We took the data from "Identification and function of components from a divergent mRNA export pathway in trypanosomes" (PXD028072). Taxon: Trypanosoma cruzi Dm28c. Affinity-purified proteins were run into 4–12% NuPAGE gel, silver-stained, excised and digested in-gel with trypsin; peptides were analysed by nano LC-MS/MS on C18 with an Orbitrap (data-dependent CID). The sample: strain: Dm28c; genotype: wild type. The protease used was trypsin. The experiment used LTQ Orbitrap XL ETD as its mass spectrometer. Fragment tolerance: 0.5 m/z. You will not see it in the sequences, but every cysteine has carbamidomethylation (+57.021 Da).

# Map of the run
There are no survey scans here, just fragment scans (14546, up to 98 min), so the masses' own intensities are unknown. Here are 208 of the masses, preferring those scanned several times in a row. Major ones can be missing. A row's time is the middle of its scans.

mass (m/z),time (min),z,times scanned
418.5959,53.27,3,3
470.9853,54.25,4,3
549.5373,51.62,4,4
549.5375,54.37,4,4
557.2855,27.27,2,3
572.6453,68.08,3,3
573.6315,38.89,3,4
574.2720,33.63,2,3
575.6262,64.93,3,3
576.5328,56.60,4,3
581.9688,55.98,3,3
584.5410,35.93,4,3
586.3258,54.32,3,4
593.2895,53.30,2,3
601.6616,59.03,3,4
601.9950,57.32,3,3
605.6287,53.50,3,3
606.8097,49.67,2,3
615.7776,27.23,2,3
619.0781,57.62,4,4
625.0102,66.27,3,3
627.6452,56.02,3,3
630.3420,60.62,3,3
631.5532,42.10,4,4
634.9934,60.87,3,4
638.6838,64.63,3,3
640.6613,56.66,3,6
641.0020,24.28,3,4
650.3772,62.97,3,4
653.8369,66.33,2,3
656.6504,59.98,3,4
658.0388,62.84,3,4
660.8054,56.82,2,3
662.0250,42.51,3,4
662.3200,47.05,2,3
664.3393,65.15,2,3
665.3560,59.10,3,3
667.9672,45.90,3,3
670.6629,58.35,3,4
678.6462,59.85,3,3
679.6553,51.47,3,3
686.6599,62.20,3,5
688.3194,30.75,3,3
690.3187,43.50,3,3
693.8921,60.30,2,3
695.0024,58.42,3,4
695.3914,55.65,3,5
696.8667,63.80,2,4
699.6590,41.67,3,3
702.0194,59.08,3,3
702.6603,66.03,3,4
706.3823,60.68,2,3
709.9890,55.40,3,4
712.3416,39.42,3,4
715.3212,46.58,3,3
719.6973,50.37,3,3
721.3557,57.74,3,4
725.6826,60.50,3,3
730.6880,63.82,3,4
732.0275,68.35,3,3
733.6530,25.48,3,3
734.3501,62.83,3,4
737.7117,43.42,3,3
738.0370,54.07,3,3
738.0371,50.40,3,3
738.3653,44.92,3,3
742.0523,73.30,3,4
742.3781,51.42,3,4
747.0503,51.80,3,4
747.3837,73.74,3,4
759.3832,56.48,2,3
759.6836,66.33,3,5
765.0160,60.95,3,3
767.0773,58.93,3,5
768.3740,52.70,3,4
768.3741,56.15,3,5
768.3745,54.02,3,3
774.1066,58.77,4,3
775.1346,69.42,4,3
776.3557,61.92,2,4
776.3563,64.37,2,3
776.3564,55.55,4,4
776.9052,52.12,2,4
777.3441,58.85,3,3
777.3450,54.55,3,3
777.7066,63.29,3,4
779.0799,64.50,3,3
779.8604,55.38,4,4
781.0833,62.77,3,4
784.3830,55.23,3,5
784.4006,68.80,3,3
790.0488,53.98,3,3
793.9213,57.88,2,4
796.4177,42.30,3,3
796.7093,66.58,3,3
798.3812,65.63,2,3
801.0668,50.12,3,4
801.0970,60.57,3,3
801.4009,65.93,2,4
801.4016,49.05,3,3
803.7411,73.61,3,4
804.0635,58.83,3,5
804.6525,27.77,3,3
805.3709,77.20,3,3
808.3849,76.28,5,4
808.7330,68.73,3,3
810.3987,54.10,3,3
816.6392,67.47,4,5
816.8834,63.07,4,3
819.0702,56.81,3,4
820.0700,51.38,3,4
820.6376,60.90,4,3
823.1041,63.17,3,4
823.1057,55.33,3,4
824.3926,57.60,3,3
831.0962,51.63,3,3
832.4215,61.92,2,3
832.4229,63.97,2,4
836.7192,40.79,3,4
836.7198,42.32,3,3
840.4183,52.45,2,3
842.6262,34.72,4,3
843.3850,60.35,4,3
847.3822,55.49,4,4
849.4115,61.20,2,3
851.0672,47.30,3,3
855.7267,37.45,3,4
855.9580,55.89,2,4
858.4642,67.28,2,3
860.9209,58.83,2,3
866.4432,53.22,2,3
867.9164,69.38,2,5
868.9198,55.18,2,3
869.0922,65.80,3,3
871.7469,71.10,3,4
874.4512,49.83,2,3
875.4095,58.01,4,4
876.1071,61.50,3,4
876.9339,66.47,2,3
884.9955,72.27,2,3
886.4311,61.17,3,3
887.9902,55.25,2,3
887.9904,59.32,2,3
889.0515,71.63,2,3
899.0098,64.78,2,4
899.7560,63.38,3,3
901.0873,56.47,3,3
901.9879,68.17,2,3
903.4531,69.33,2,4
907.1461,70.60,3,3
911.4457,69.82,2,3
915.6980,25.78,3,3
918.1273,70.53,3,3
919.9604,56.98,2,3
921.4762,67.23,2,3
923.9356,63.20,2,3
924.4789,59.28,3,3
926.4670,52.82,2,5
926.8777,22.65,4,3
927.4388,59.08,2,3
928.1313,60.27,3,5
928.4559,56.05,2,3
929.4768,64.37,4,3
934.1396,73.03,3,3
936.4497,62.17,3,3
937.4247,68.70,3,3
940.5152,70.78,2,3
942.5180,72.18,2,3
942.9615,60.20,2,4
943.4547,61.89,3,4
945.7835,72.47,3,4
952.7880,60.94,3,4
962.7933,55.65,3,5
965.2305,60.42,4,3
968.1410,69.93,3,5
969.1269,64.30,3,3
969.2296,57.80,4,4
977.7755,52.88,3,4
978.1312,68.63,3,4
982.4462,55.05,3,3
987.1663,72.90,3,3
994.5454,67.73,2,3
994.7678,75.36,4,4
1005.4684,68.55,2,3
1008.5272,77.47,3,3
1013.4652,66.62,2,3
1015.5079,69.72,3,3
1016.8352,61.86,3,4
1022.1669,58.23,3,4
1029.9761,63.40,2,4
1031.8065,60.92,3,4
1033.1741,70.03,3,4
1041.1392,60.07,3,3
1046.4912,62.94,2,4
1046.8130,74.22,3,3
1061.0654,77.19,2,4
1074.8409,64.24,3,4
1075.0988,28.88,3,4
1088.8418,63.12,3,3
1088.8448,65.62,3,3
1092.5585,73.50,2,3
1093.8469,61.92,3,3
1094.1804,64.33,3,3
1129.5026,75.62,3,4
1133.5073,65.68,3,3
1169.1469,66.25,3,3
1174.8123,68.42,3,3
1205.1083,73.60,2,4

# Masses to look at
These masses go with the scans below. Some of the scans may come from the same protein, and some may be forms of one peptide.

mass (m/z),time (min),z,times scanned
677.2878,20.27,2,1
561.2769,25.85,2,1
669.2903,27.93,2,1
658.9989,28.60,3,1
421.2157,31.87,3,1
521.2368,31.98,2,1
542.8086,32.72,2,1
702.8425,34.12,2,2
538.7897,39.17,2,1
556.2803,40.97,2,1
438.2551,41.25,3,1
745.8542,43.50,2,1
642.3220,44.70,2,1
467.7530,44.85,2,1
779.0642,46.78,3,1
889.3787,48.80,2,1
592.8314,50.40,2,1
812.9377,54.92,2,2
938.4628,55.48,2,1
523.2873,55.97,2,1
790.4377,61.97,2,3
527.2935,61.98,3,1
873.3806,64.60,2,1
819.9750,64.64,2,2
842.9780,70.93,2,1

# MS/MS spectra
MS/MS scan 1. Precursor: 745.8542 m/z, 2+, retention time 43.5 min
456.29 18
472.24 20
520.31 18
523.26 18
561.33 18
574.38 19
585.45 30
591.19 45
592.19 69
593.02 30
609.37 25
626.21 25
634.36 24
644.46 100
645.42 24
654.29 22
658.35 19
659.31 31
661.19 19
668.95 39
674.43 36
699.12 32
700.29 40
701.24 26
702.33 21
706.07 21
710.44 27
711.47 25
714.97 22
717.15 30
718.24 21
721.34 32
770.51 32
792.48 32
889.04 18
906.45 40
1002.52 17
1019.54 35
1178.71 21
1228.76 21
First choice: [Acetyl]-TSLQLNASNCQGR - 99%
Assigned peaks:
- b_4, 472.24
- y_4, 520.31
- y_10++, 574.38
- b_5, 585.45
- y_5, 634.36
- y_12++, 674.43
- y_6, 721.34
- b_7, 770.51
- y_7, 792.48
- y_8, 906.45
- y_9-NH3, 1002.52
- y_9, 1019.54

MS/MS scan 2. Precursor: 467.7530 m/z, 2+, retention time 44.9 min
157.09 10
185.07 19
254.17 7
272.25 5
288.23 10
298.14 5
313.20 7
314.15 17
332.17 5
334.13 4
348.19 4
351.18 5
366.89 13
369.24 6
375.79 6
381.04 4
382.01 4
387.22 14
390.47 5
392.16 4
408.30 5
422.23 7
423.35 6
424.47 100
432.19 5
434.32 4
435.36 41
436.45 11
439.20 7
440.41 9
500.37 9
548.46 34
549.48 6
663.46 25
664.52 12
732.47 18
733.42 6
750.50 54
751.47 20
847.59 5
First choice: SPSDIFLR - 99%
Assigned peaks:
- a_2 or y_1-H2O, 157.09
- b_2, 185.07
- b_3-H2O, 254.17
- b_3, 272.25
- y_2, 288.23
- y_5++, 332.17
- y_6-H2O++, 366.89
- b_4-H2O, 369.24
- y_6++, 375.79
- b_4, 387.22
- y_7++, 424.47
- y_3, 435.36
- y_3 isotope, 436.45
- b_5, 500.37
- y_4, 548.46
- y_4 isotope, 549.48
- y_5, 663.46
- y_5 isotope, 664.52
- y_6-H2O or a_7, 732.47
- y_6, 750.50
- y_6 isotope, 751.47
- y_7, 847.59

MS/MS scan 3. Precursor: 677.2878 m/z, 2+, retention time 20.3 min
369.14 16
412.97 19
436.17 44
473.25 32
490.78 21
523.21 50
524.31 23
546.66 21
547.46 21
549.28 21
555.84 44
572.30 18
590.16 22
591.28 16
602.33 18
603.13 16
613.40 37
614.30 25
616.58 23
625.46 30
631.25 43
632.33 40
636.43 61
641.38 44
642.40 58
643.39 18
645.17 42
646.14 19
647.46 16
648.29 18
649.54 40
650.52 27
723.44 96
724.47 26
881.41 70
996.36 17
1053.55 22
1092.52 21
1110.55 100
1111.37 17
First choice: NEGGDGTSSLM[Oxidation]NR - 99%
Assigned peaks:
- y_7++, 412.97
- y_3, 436.17
- b_5, 473.25
- y_4, 549.28
- y_11++, 555.84
- b_7, 631.25
- y_5, 636.43
- y_6, 723.44
- y_6 isotope, 724.47
- y_8, 881.41
- y_9, 996.36
- y_10, 1053.55
- y_11-H2O, 1092.52
- y_11, 1110.55
- y_11 isotope, 1111.37

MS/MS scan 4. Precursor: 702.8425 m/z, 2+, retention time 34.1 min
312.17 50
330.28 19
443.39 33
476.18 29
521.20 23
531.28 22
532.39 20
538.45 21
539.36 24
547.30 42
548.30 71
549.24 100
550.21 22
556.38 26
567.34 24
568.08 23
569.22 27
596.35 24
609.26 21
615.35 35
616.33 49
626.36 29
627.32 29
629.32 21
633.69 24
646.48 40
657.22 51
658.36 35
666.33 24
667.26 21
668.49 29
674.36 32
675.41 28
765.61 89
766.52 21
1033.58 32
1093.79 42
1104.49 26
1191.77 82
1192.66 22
First choice: NVSACQVVAEEAK - 99%
Assigned peaks:
- y_3-NH3, 330.28
- y_4, 476.18
- y_5, 547.30
- y_11++, 596.35
- y_6-NH3, 629.32
- y_6, 646.48
- y_9, 1033.58
- y_10, 1104.49
- y_11, 1191.77
- y_11 isotope, 1192.66

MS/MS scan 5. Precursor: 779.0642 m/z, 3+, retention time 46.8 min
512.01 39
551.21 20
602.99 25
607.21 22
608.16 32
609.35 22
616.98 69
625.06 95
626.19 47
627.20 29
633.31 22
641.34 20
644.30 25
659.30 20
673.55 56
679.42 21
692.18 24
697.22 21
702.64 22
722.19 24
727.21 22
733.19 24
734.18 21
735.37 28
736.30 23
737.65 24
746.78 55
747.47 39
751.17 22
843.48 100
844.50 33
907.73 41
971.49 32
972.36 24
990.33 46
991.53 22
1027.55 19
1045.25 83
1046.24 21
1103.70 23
First choice: M[Oxidation]VM[Oxidation]QNTERPIIFPLSNPTSK - 99%
Assigned peaks:
- b_8++, 512.01
- b_10++, 616.98
- y_6, 633.31
- b_11++, 673.55
- y_18+++, 697.22
- y_13++, 735.37
- b_12++ or y_7, 746.78
- y_8, 843.48
- y_8 isotope, 844.50
- y_16++, 907.73
- y_17++, 971.49
- y_9, 990.33
- y_9 isotope, 991.53
- y_18++, 1045.25
- y_10, 1103.70

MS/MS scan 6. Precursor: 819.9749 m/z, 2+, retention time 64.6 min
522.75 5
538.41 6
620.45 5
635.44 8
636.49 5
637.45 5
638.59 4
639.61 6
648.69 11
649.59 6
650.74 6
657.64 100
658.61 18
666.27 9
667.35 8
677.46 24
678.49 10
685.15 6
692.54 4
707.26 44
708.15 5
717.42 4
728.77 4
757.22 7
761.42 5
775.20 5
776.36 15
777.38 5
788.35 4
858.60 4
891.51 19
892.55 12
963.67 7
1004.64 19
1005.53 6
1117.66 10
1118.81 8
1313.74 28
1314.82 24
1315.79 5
First choice: LIVPVILDVGTNTER - 99%
Assigned peaks:
- y_5, 620.45
- b_6, 635.44
- y_12-H2O++, 648.69
- y_12++, 657.64
- y_6, 677.46
- y_6 isotope, 678.49
- y_13++, 707.26
- y_7, 776.36
- y_7 isotope, 777.38
- y_8, 891.51
- y_8 isotope, 892.55
- y_9, 1004.64
- y_9 isotope, 1005.53
- y_10, 1117.66
- y_10 isotope, 1118.81
- y_12, 1313.74
- y_12 isotope, 1314.82

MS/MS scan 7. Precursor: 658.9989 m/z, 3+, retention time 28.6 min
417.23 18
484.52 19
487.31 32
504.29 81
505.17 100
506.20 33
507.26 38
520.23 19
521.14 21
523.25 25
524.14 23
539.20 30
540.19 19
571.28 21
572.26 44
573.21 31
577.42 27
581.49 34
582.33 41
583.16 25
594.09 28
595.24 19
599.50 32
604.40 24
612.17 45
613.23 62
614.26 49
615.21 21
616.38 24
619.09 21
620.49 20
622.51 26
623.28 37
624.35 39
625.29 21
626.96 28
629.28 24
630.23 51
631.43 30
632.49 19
First choice: RAAAIVAEGEAASSSPSGTSR - 30%
Assigned peaks:
- y_11++, 504.29
- y_5, 507.26
- b_11++, 520.23
- b_6, 582.33
- b_13++, 599.50
- y_6, 604.40

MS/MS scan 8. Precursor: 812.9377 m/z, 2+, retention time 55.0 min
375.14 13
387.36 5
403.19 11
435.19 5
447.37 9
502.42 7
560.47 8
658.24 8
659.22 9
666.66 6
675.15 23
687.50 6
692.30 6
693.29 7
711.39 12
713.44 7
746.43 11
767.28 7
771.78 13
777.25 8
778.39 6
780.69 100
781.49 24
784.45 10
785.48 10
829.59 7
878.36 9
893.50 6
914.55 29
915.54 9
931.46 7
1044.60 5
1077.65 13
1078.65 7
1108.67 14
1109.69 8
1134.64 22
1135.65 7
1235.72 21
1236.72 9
First choice: YIITGYINNADIVR - 99%
Assigned peaks:
- y_3, 387.36
- y_4, 502.42
- y_12++, 675.15
- y_6, 687.50
- b_6-H2O, 693.29
- b_6, 711.39
- y_7-NH3, 784.45
- y_8, 914.55
- y_8 isotope, 915.54
- y_9, 1077.65
- y_9 isotope, 1078.65
- y_10, 1134.64
- y_10 isotope, 1135.65
- y_11, 1235.72
- y_11 isotope, 1236.72

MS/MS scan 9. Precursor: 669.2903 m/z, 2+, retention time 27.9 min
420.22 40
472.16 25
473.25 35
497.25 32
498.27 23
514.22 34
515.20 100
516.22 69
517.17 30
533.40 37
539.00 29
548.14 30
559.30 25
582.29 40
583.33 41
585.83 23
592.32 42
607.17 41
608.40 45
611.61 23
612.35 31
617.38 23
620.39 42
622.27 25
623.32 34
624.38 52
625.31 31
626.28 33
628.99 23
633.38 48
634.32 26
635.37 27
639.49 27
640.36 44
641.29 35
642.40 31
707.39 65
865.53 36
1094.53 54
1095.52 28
Against scan 3, this peptide measures about 15.99 Da lighter. Shared peaks include that scan's b_5. Shifted by that mass: that scan's y_3 to 420.22, y_4 to 533.40, y_5 to 620.39, y_6 to 707.39, y_8 to 865.53.
First choice: NEGGDGTSSLMNR - 99%
Assigned peaks:
- y_3, 420.22
- b_5, 473.25
- y_4, 533.40
- y_11-H2O++, 539.00
- y_11++, 548.14
- y_12++, 612.35
- y_5, 620.39
- y_6, 707.39
- y_8, 865.53
- y_11, 1094.53
- y_11 isotope, 1095.52

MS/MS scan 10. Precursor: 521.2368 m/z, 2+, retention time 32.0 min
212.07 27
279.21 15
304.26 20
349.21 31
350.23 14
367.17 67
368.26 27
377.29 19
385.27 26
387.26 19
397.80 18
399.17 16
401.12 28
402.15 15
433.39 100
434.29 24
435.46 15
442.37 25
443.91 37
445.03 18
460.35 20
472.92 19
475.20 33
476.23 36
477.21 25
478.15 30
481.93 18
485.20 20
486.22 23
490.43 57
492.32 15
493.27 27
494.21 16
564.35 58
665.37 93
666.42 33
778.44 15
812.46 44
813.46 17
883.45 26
First choice: GTAFTMEER - 99%
Assigned peaks:
- y_2, 304.26
- b_4, 377.29
- y_3, 433.39
- y_3 isotope, 434.29
- y_7++, 442.37
- b_5-H2O, 460.35
- y_4, 564.35
- y_5, 665.37
- y_5 isotope, 666.42
- y_6, 812.46
- y_6 isotope, 813.46
- y_7, 883.45

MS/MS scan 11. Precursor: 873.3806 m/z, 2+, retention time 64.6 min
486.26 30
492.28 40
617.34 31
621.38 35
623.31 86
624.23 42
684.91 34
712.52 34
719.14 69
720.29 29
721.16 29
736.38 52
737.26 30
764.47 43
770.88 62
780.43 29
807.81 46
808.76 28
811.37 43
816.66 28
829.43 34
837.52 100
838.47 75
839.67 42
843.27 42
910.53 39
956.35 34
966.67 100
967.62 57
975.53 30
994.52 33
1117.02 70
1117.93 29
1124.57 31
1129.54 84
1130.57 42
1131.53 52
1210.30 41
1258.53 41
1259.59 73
First choice: MDLQEYETLMEGMR - 99%
Assigned peaks:
- y_4, 492.28
- b_5, 617.34
- y_5, 623.31
- y_5 isotope, 624.23
- y_6, 736.38
- y_6 isotope, 737.26
- b_6, 780.43
- y_13++, 807.81
- y_7, 837.52
- y_8, 966.67
- y_8 isotope, 967.62
- y_9, 1129.54
- y_9 isotope, 1130.57
- y_10, 1258.53

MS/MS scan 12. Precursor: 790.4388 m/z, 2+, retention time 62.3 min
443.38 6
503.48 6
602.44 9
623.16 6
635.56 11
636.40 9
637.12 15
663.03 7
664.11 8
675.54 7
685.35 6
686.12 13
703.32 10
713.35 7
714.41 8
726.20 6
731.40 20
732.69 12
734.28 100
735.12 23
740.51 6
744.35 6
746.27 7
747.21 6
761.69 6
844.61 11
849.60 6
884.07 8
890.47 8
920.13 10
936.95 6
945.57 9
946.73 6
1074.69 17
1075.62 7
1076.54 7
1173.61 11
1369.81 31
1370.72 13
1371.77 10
First choice: LPPVVETLEEQVAR - 99%
Assigned peaks:
- y_5, 602.44
- b_6, 635.56
- y_11++, 637.12
- y_6-H2O, 713.35
- y_6-NH3, 714.41
- y_6, 731.40
- y_13++, 734.28
- y_7, 844.61
- b_8, 849.60
- y_8, 945.57
- y_8 isotope, 946.73
- y_9, 1074.69
- y_9 isotope, 1075.62
- y_10, 1173.61
- y_12, 1369.81
- y_12 isotope, 1370.72

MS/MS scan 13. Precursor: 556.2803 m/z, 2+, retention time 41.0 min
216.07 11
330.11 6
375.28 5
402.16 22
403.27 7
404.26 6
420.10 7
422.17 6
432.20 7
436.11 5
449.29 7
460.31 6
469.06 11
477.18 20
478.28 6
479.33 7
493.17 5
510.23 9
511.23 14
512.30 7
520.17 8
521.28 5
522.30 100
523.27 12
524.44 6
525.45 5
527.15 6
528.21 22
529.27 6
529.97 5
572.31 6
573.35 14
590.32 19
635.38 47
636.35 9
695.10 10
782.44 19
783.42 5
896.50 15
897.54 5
First choice: TNNFLPSYR - 99%
Assigned peaks:
- b_2, 216.07
- b_3, 330.11
- b_4-NH3, 460.31
- b_4, 477.18
- b_4 isotope, 478.28
- y_4, 522.30
- y_4 isotope, 523.27
- b_5-H2O, 572.31
- b_5-NH3, 573.35
- b_5, 590.32
- y_5, 635.38
- y_5 isotope, 636.35
- y_6, 782.44
- y_6 isotope, 783.42
- y_7, 896.50
- y_7 isotope, 897.54

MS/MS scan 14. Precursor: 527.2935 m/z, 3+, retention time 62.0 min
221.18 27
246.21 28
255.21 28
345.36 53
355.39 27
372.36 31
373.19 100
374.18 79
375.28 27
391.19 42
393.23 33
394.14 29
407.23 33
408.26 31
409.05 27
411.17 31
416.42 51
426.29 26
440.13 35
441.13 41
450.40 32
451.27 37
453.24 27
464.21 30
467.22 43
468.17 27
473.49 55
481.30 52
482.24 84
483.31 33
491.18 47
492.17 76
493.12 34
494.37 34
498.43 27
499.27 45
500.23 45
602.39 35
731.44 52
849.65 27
The same neutral mass as scan 12, at another charge and at about the same time. Recurring here: that scan's b_8, y_5 and y_6.
First choice: LPPVVETLEEQVAR - 90%
Assigned peaks:
- y_2, 246.21
- y_3, 345.36
- b_4, 407.23
- y_8-H2O++, 464.21
- y_4 or y_8++, 473.49
- y_5, 602.39
- y_6, 731.44
- b_8, 849.65

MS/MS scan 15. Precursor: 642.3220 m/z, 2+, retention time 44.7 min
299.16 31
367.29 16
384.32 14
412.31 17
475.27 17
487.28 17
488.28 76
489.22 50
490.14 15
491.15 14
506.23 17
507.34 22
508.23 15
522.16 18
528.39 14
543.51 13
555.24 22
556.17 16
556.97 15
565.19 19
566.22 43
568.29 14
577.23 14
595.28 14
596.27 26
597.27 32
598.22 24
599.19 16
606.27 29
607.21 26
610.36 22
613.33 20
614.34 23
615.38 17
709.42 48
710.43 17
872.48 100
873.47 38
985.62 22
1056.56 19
First choice: LNAIYSFEGNR - 99%
Assigned peaks:
- b_3, 299.16
- a_4, 384.32
- b_4, 412.31
- y_4, 475.27
- y_6, 709.42
- y_6 isotope, 710.43
- y_7, 872.48
- y_7 isotope, 873.47
- y_8, 985.62
- y_9, 1056.56

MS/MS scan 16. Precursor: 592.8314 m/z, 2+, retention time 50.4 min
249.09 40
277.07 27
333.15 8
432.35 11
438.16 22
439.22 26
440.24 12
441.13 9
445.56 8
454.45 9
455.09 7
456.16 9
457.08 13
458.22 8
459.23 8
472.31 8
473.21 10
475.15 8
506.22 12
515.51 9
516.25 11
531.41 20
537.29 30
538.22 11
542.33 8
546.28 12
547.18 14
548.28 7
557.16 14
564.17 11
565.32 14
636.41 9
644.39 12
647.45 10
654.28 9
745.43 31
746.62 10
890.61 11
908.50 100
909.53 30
First choice: YLYTLVVADK - 99%
Assigned peaks:
- a_2, 249.09
- b_2, 277.07
- y_3, 333.15
- y_4, 432.35
- b_3, 440.24
- y_8++, 455.09
- y_5, 531.41
- b_5-H2O, 636.41
- y_6, 644.39
- b_5, 654.28
- y_7, 745.43
- y_7 isotope, 746.62
- y_8, 908.50
- y_8 isotope, 909.53

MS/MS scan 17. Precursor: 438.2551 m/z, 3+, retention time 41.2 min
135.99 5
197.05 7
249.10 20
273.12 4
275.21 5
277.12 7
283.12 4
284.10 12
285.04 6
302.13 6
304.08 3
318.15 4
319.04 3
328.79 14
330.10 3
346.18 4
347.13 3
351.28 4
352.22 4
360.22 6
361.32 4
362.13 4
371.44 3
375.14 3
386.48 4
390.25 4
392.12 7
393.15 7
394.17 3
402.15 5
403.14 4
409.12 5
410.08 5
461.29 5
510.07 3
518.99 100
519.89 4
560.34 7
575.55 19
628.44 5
Compared with scan 16, this peptide measures about 128.10 Da heavier. Shared peaks include that scan's b_2. Moved by the same mass, divided by the ion's charge: scan 16's y_3 to 461.29 (y_4 here), y_4 to 560.34 (y_5 here), y_8++ to 518.99 (y_9++ here).
First choice: YLYTLVVADKK - 99%
Assigned peaks:
- a_2, 249.10
- y_2, 275.21
- b_2, 277.12
- y_3, 390.25
- y_4, 461.29
- y_9++, 518.99
- y_5, 560.34
- y_10++, 575.55

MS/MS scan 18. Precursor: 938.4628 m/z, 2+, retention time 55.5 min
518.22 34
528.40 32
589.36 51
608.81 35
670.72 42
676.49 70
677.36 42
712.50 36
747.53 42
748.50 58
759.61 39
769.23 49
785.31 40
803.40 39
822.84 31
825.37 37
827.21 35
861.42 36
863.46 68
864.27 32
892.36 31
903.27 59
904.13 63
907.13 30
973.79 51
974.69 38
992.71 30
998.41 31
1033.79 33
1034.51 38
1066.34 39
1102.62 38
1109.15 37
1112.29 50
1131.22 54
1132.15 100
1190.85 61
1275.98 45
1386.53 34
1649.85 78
First choice: NISEDQSEILASAEELK - 90%
Assigned peaks:
- y_4, 518.22
- y_5, 589.36
- y_6, 676.49
- y_7, 747.53
- b_8, 903.27
- y_9, 973.79
- y_9 isotope, 974.69
- y_10, 1102.62

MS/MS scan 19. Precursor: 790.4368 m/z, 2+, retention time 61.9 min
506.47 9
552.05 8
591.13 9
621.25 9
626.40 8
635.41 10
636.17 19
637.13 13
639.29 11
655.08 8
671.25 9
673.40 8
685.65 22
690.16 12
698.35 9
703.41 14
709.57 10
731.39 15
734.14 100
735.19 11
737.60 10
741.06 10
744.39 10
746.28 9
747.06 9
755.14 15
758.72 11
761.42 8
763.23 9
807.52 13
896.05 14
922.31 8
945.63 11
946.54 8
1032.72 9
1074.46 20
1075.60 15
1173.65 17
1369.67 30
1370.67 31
The same precursor as scan 12 and at about the same time. Shared peaks include scan 12's b_6, y_6, y_8, y_9, y_10, y_12 and y_13++.
First choice: LPPVVETLEEQVAR - 99%
Assigned peaks:
- b_5, 506.47
- b_6, 635.41
- y_12++, 685.65
- y_6, 731.39
- y_13++, 734.14
- y_8, 945.63
- y_8 isotope, 946.54
- y_9, 1074.46
- y_9 isotope, 1075.60
- y_10, 1173.65
- y_12, 1369.67
- y_12 isotope, 1370.67

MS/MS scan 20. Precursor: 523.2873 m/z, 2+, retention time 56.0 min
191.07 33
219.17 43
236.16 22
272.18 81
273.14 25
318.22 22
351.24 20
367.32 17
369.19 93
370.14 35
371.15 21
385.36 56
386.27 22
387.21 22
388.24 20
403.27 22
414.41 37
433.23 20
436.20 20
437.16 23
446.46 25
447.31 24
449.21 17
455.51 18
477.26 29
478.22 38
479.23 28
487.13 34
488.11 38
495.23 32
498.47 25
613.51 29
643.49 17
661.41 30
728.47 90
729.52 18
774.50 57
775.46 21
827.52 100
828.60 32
First choice: AFVDDLIPR - 99%
Assigned peaks:
- a_2, 191.07
- b_2, 219.17
- y_2, 272.18
- b_3, 318.22
- y_3-H2O, 367.32
- y_3, 385.36
- y_7++, 414.41
- b_4, 433.23
- y_8++, 488.11
- y_4, 498.47
- y_5, 613.51
- b_6-H2O, 643.49
- b_6, 661.41
- y_6, 728.47
- y_6 isotope, 729.52
- b_7, 774.50
- b_7 isotope, 775.46
- y_7, 827.52
- y_7 isotope, 828.60

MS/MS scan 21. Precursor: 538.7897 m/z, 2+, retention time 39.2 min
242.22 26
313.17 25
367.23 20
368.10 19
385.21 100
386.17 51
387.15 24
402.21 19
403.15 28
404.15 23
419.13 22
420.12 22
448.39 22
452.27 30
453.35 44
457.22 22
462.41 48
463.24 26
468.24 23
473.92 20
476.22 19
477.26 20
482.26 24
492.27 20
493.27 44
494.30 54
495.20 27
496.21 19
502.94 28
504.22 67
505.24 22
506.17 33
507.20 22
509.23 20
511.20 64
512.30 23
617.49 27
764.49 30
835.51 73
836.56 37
First choice: LQAFIAEER - 98%
Assigned peaks:
- b_2, 242.22
- b_3, 313.17
- y_8++, 482.26
- y_4, 504.22
- y_4 isotope, 505.24
- y_5, 617.49
- y_6, 764.49
- y_7, 835.51
- y_7 isotope, 836.56

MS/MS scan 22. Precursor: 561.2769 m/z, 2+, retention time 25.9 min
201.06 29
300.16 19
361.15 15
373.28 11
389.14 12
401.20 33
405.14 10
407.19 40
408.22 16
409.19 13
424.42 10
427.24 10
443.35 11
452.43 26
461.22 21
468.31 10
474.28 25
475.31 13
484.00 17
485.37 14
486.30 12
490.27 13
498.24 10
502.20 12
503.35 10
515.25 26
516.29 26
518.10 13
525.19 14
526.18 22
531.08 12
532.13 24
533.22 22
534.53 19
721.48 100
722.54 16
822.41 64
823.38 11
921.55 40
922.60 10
First choice: AEVTPENAYK - 99%
Assigned peaks:
- b_2, 201.06
- b_3, 300.16
- y_6++, 361.15
- a_4, 373.28
- b_4, 401.20
- y_8++, 461.22
- b_5, 498.24
- y_6, 721.48
- y_6 isotope, 722.54
- y_7, 822.41
- y_7 isotope, 823.38
- y_8, 921.55
- y_8 isotope, 922.60

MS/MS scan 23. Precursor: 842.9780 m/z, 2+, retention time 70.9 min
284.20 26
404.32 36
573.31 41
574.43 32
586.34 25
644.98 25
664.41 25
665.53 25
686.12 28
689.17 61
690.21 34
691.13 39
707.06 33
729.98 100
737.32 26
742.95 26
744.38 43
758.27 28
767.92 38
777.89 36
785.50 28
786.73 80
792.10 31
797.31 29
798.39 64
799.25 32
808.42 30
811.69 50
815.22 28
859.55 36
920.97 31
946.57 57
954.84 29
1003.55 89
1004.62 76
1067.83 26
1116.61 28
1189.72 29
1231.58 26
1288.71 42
First choice: ILGLGDLGSN[Deamidated]GIGISIGK - 99%
Assigned peaks:
- b_3, 284.20
- y_4, 404.32
- y_6, 574.43
- y_14++, 644.98
- b_7-H2O, 664.41
- y_16++, 729.98
- y_8, 744.38
- y_17++, 786.73
- y_9, 859.55
- y_10, 946.57
- y_11, 1003.55
- y_12, 1116.61
- y_13, 1231.58
- y_14, 1288.71

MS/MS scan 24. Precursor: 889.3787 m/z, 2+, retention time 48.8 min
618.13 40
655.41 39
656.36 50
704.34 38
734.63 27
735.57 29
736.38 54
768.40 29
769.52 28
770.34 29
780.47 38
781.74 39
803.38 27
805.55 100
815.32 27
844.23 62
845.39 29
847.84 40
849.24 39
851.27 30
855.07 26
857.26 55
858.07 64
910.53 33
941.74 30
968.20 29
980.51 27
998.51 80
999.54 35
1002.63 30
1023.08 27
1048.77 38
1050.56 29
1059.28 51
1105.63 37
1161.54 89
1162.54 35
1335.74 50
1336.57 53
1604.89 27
Relative to scan 11, this peptide measures about 32.00 Da heavier. The peaks in common include that scan's b_6. Moved by the same mass: scan 11's y_5 to 655.41, y_6 to 768.40, y_8 to 998.51, y_9 to 1161.54.
First choice: MDLQEYETLM[Oxidation]EGM[Oxidation]R - 90%
Assigned peaks:
- y_5, 655.41
- y_6, 768.40
- b_6, 780.47
- y_8-H2O, 980.51
- y_8, 998.51
- y_8 isotope, 999.54
- b_9-H2O, 1105.63
- y_9, 1161.54
- y_9 isotope, 1162.54

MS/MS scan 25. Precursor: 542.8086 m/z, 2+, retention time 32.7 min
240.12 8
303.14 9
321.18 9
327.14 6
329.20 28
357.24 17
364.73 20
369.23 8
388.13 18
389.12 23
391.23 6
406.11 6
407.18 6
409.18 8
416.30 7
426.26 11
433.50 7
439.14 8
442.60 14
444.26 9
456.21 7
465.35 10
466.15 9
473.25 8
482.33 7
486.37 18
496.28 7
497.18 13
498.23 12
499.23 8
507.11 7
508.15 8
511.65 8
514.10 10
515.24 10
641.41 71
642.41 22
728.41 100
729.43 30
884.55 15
First choice: LSGVSPLQQR - 99%
Assigned peaks:
- b_3-H2O, 240.12
- y_2, 303.14
- y_5++, 321.18
- a_4, 329.20
- b_4, 357.24
- y_6++, 364.73
- a_5, 416.30
- b_5-H2O, 426.26
- b_5, 444.26
- y_9++, 486.37
- y_5, 641.41
- y_5 isotope, 642.41
- y_6, 728.41
- y_6 isotope, 729.43
- y_8, 884.55

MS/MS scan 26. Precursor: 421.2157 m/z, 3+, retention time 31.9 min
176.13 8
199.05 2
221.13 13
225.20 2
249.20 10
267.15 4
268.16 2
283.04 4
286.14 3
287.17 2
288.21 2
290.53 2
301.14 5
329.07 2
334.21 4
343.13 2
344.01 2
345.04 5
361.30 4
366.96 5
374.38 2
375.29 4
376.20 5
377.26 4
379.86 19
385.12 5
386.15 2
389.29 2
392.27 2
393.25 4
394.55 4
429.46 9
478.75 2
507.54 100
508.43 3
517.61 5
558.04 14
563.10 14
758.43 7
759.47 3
First choice: FTGVVPYHEGR - 99%
Assigned peaks:
- a_2 or y_5+++, 221.13
- b_2, 249.20
- b_3-H2O, 288.21
- y_3, 361.30
- y_6++, 379.86
- y_7++, 429.46
- y_9++, 507.54
- y_10++, 558.04
- y_6, 758.43
- y_6 isotope, 759.47

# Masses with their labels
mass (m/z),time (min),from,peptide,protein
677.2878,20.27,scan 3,NEGGDGTSSLM[Oxidation]NR,pyridoxal kinase (V5BPL8)
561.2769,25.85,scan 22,AEVTPENAYK,Malic enzyme (V5DSI1)
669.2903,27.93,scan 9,NEGGDGTSSLMNR,pyridoxal kinase (V5BPL8)
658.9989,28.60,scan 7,RAAAIVAEGEAASSSPSGTSR (only a guess),"Uncharacterized protein (V5B9S2), if the peptide is right"
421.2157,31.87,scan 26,FTGVVPYHEGR,pyridoxal kinase (V5BPL8)
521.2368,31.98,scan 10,GTAFTMEER,Malic enzyme (V5DSI1)
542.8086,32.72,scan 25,LSGVSPLQQR,Malic enzyme (V5DSI1)
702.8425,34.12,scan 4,NVSACQVVAEEAK,"Putative thimet oligopeptidase, putative,metallo-peptidase, clan MA(E), family M3 (V5AKY1)"
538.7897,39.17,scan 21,LQAFIAEER,Uncharacterized protein (V5B9S2)
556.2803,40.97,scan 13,TNNFLPSYR,pyridoxal kinase (V5BPL8)
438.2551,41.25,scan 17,YLYTLVVADKK,Large ribosomal subunit protein eL38 (V5DAL2)
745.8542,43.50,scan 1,[Acetyl]-TSLQLNASNCQGR,Malic enzyme (V5DSI1)
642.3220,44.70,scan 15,LNAIYSFEGNR,"Putative thimet oligopeptidase, putative,metallo-peptidase, clan MA(E), family M3 (V5AKY1)"
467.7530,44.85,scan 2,SPSDIFLR,60S ribosomal protein L13a (V5BAB2)
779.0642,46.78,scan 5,M[Oxidation]VM[Oxidation]QNTERPIIFPLSNPTSK,Malic enzyme (V5DSI1)
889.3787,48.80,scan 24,MDLQEYETLM[Oxidation]EGM[Oxidation]R,pyridoxal kinase (V5BPL8)
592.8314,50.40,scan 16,YLYTLVVADK,Large ribosomal subunit protein eL38 (V5DAL2)
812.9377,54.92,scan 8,YIITGYINNADIVR,pyridoxal kinase (V5BPL8)
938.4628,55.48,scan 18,NISEDQSEILASAEELK,"Putative thimet oligopeptidase, putative,metallo-peptidase, clan MA(E), family M3 (V5AKY1)"
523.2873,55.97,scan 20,AFVDDLIPR,"Putative thimet oligopeptidase, putative,metallo-peptidase, clan MA(E), family M3 (V5AKY1)"
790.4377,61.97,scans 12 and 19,LPPVVETLEEQVAR,Malic enzyme (V5DSI1)
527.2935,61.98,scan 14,LPPVVETLEEQVAR,Malic enzyme (V5DSI1)
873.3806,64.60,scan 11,MDLQEYETLMEGMR,pyridoxal kinase (V5BPL8)
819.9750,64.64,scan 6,LIVPVILDVGTNTER,Malic enzyme (V5DSI1)
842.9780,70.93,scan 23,ILGLGDLGSN[Deamidated]GIGISIGK,Malic enzyme (V5DSI1)

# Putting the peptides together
- Scans 1, 5, 6, 10, 12, 14, 19, 22, 23 and 25: 8 peptides of Malic enzyme (TCDM_00813, V5DSI1). These scans cover residues 2-14, 25-33, 42-55, 154-171, 185-199, 284-293 and 398-427 of its 565 residues.
- Scans 3, 8, 9, 11, 13, 24 and 26: 5 peptides of pyridoxal kinase (TCDM_01468, V5BPL8). These scans cover residues 57-93, 214-224 and 265-277 of its 300 residues.
- Scans 4, 15, 18 and 20: 4 peptides of Putative thimet oligopeptidase, putative,metallo-peptidase, clan MA(E), family M3 (TCDM_11091, V5AKY1). These scans cover residues 24-36, 43-53, 182-198 and 294-302 of its 323 residues.
- Scans 16 and 17: 2 peptides of Large ribosomal subunit protein eL38 (TCDM_07391, V5DAL2). These scans cover residues 41-51 of its 82 residues.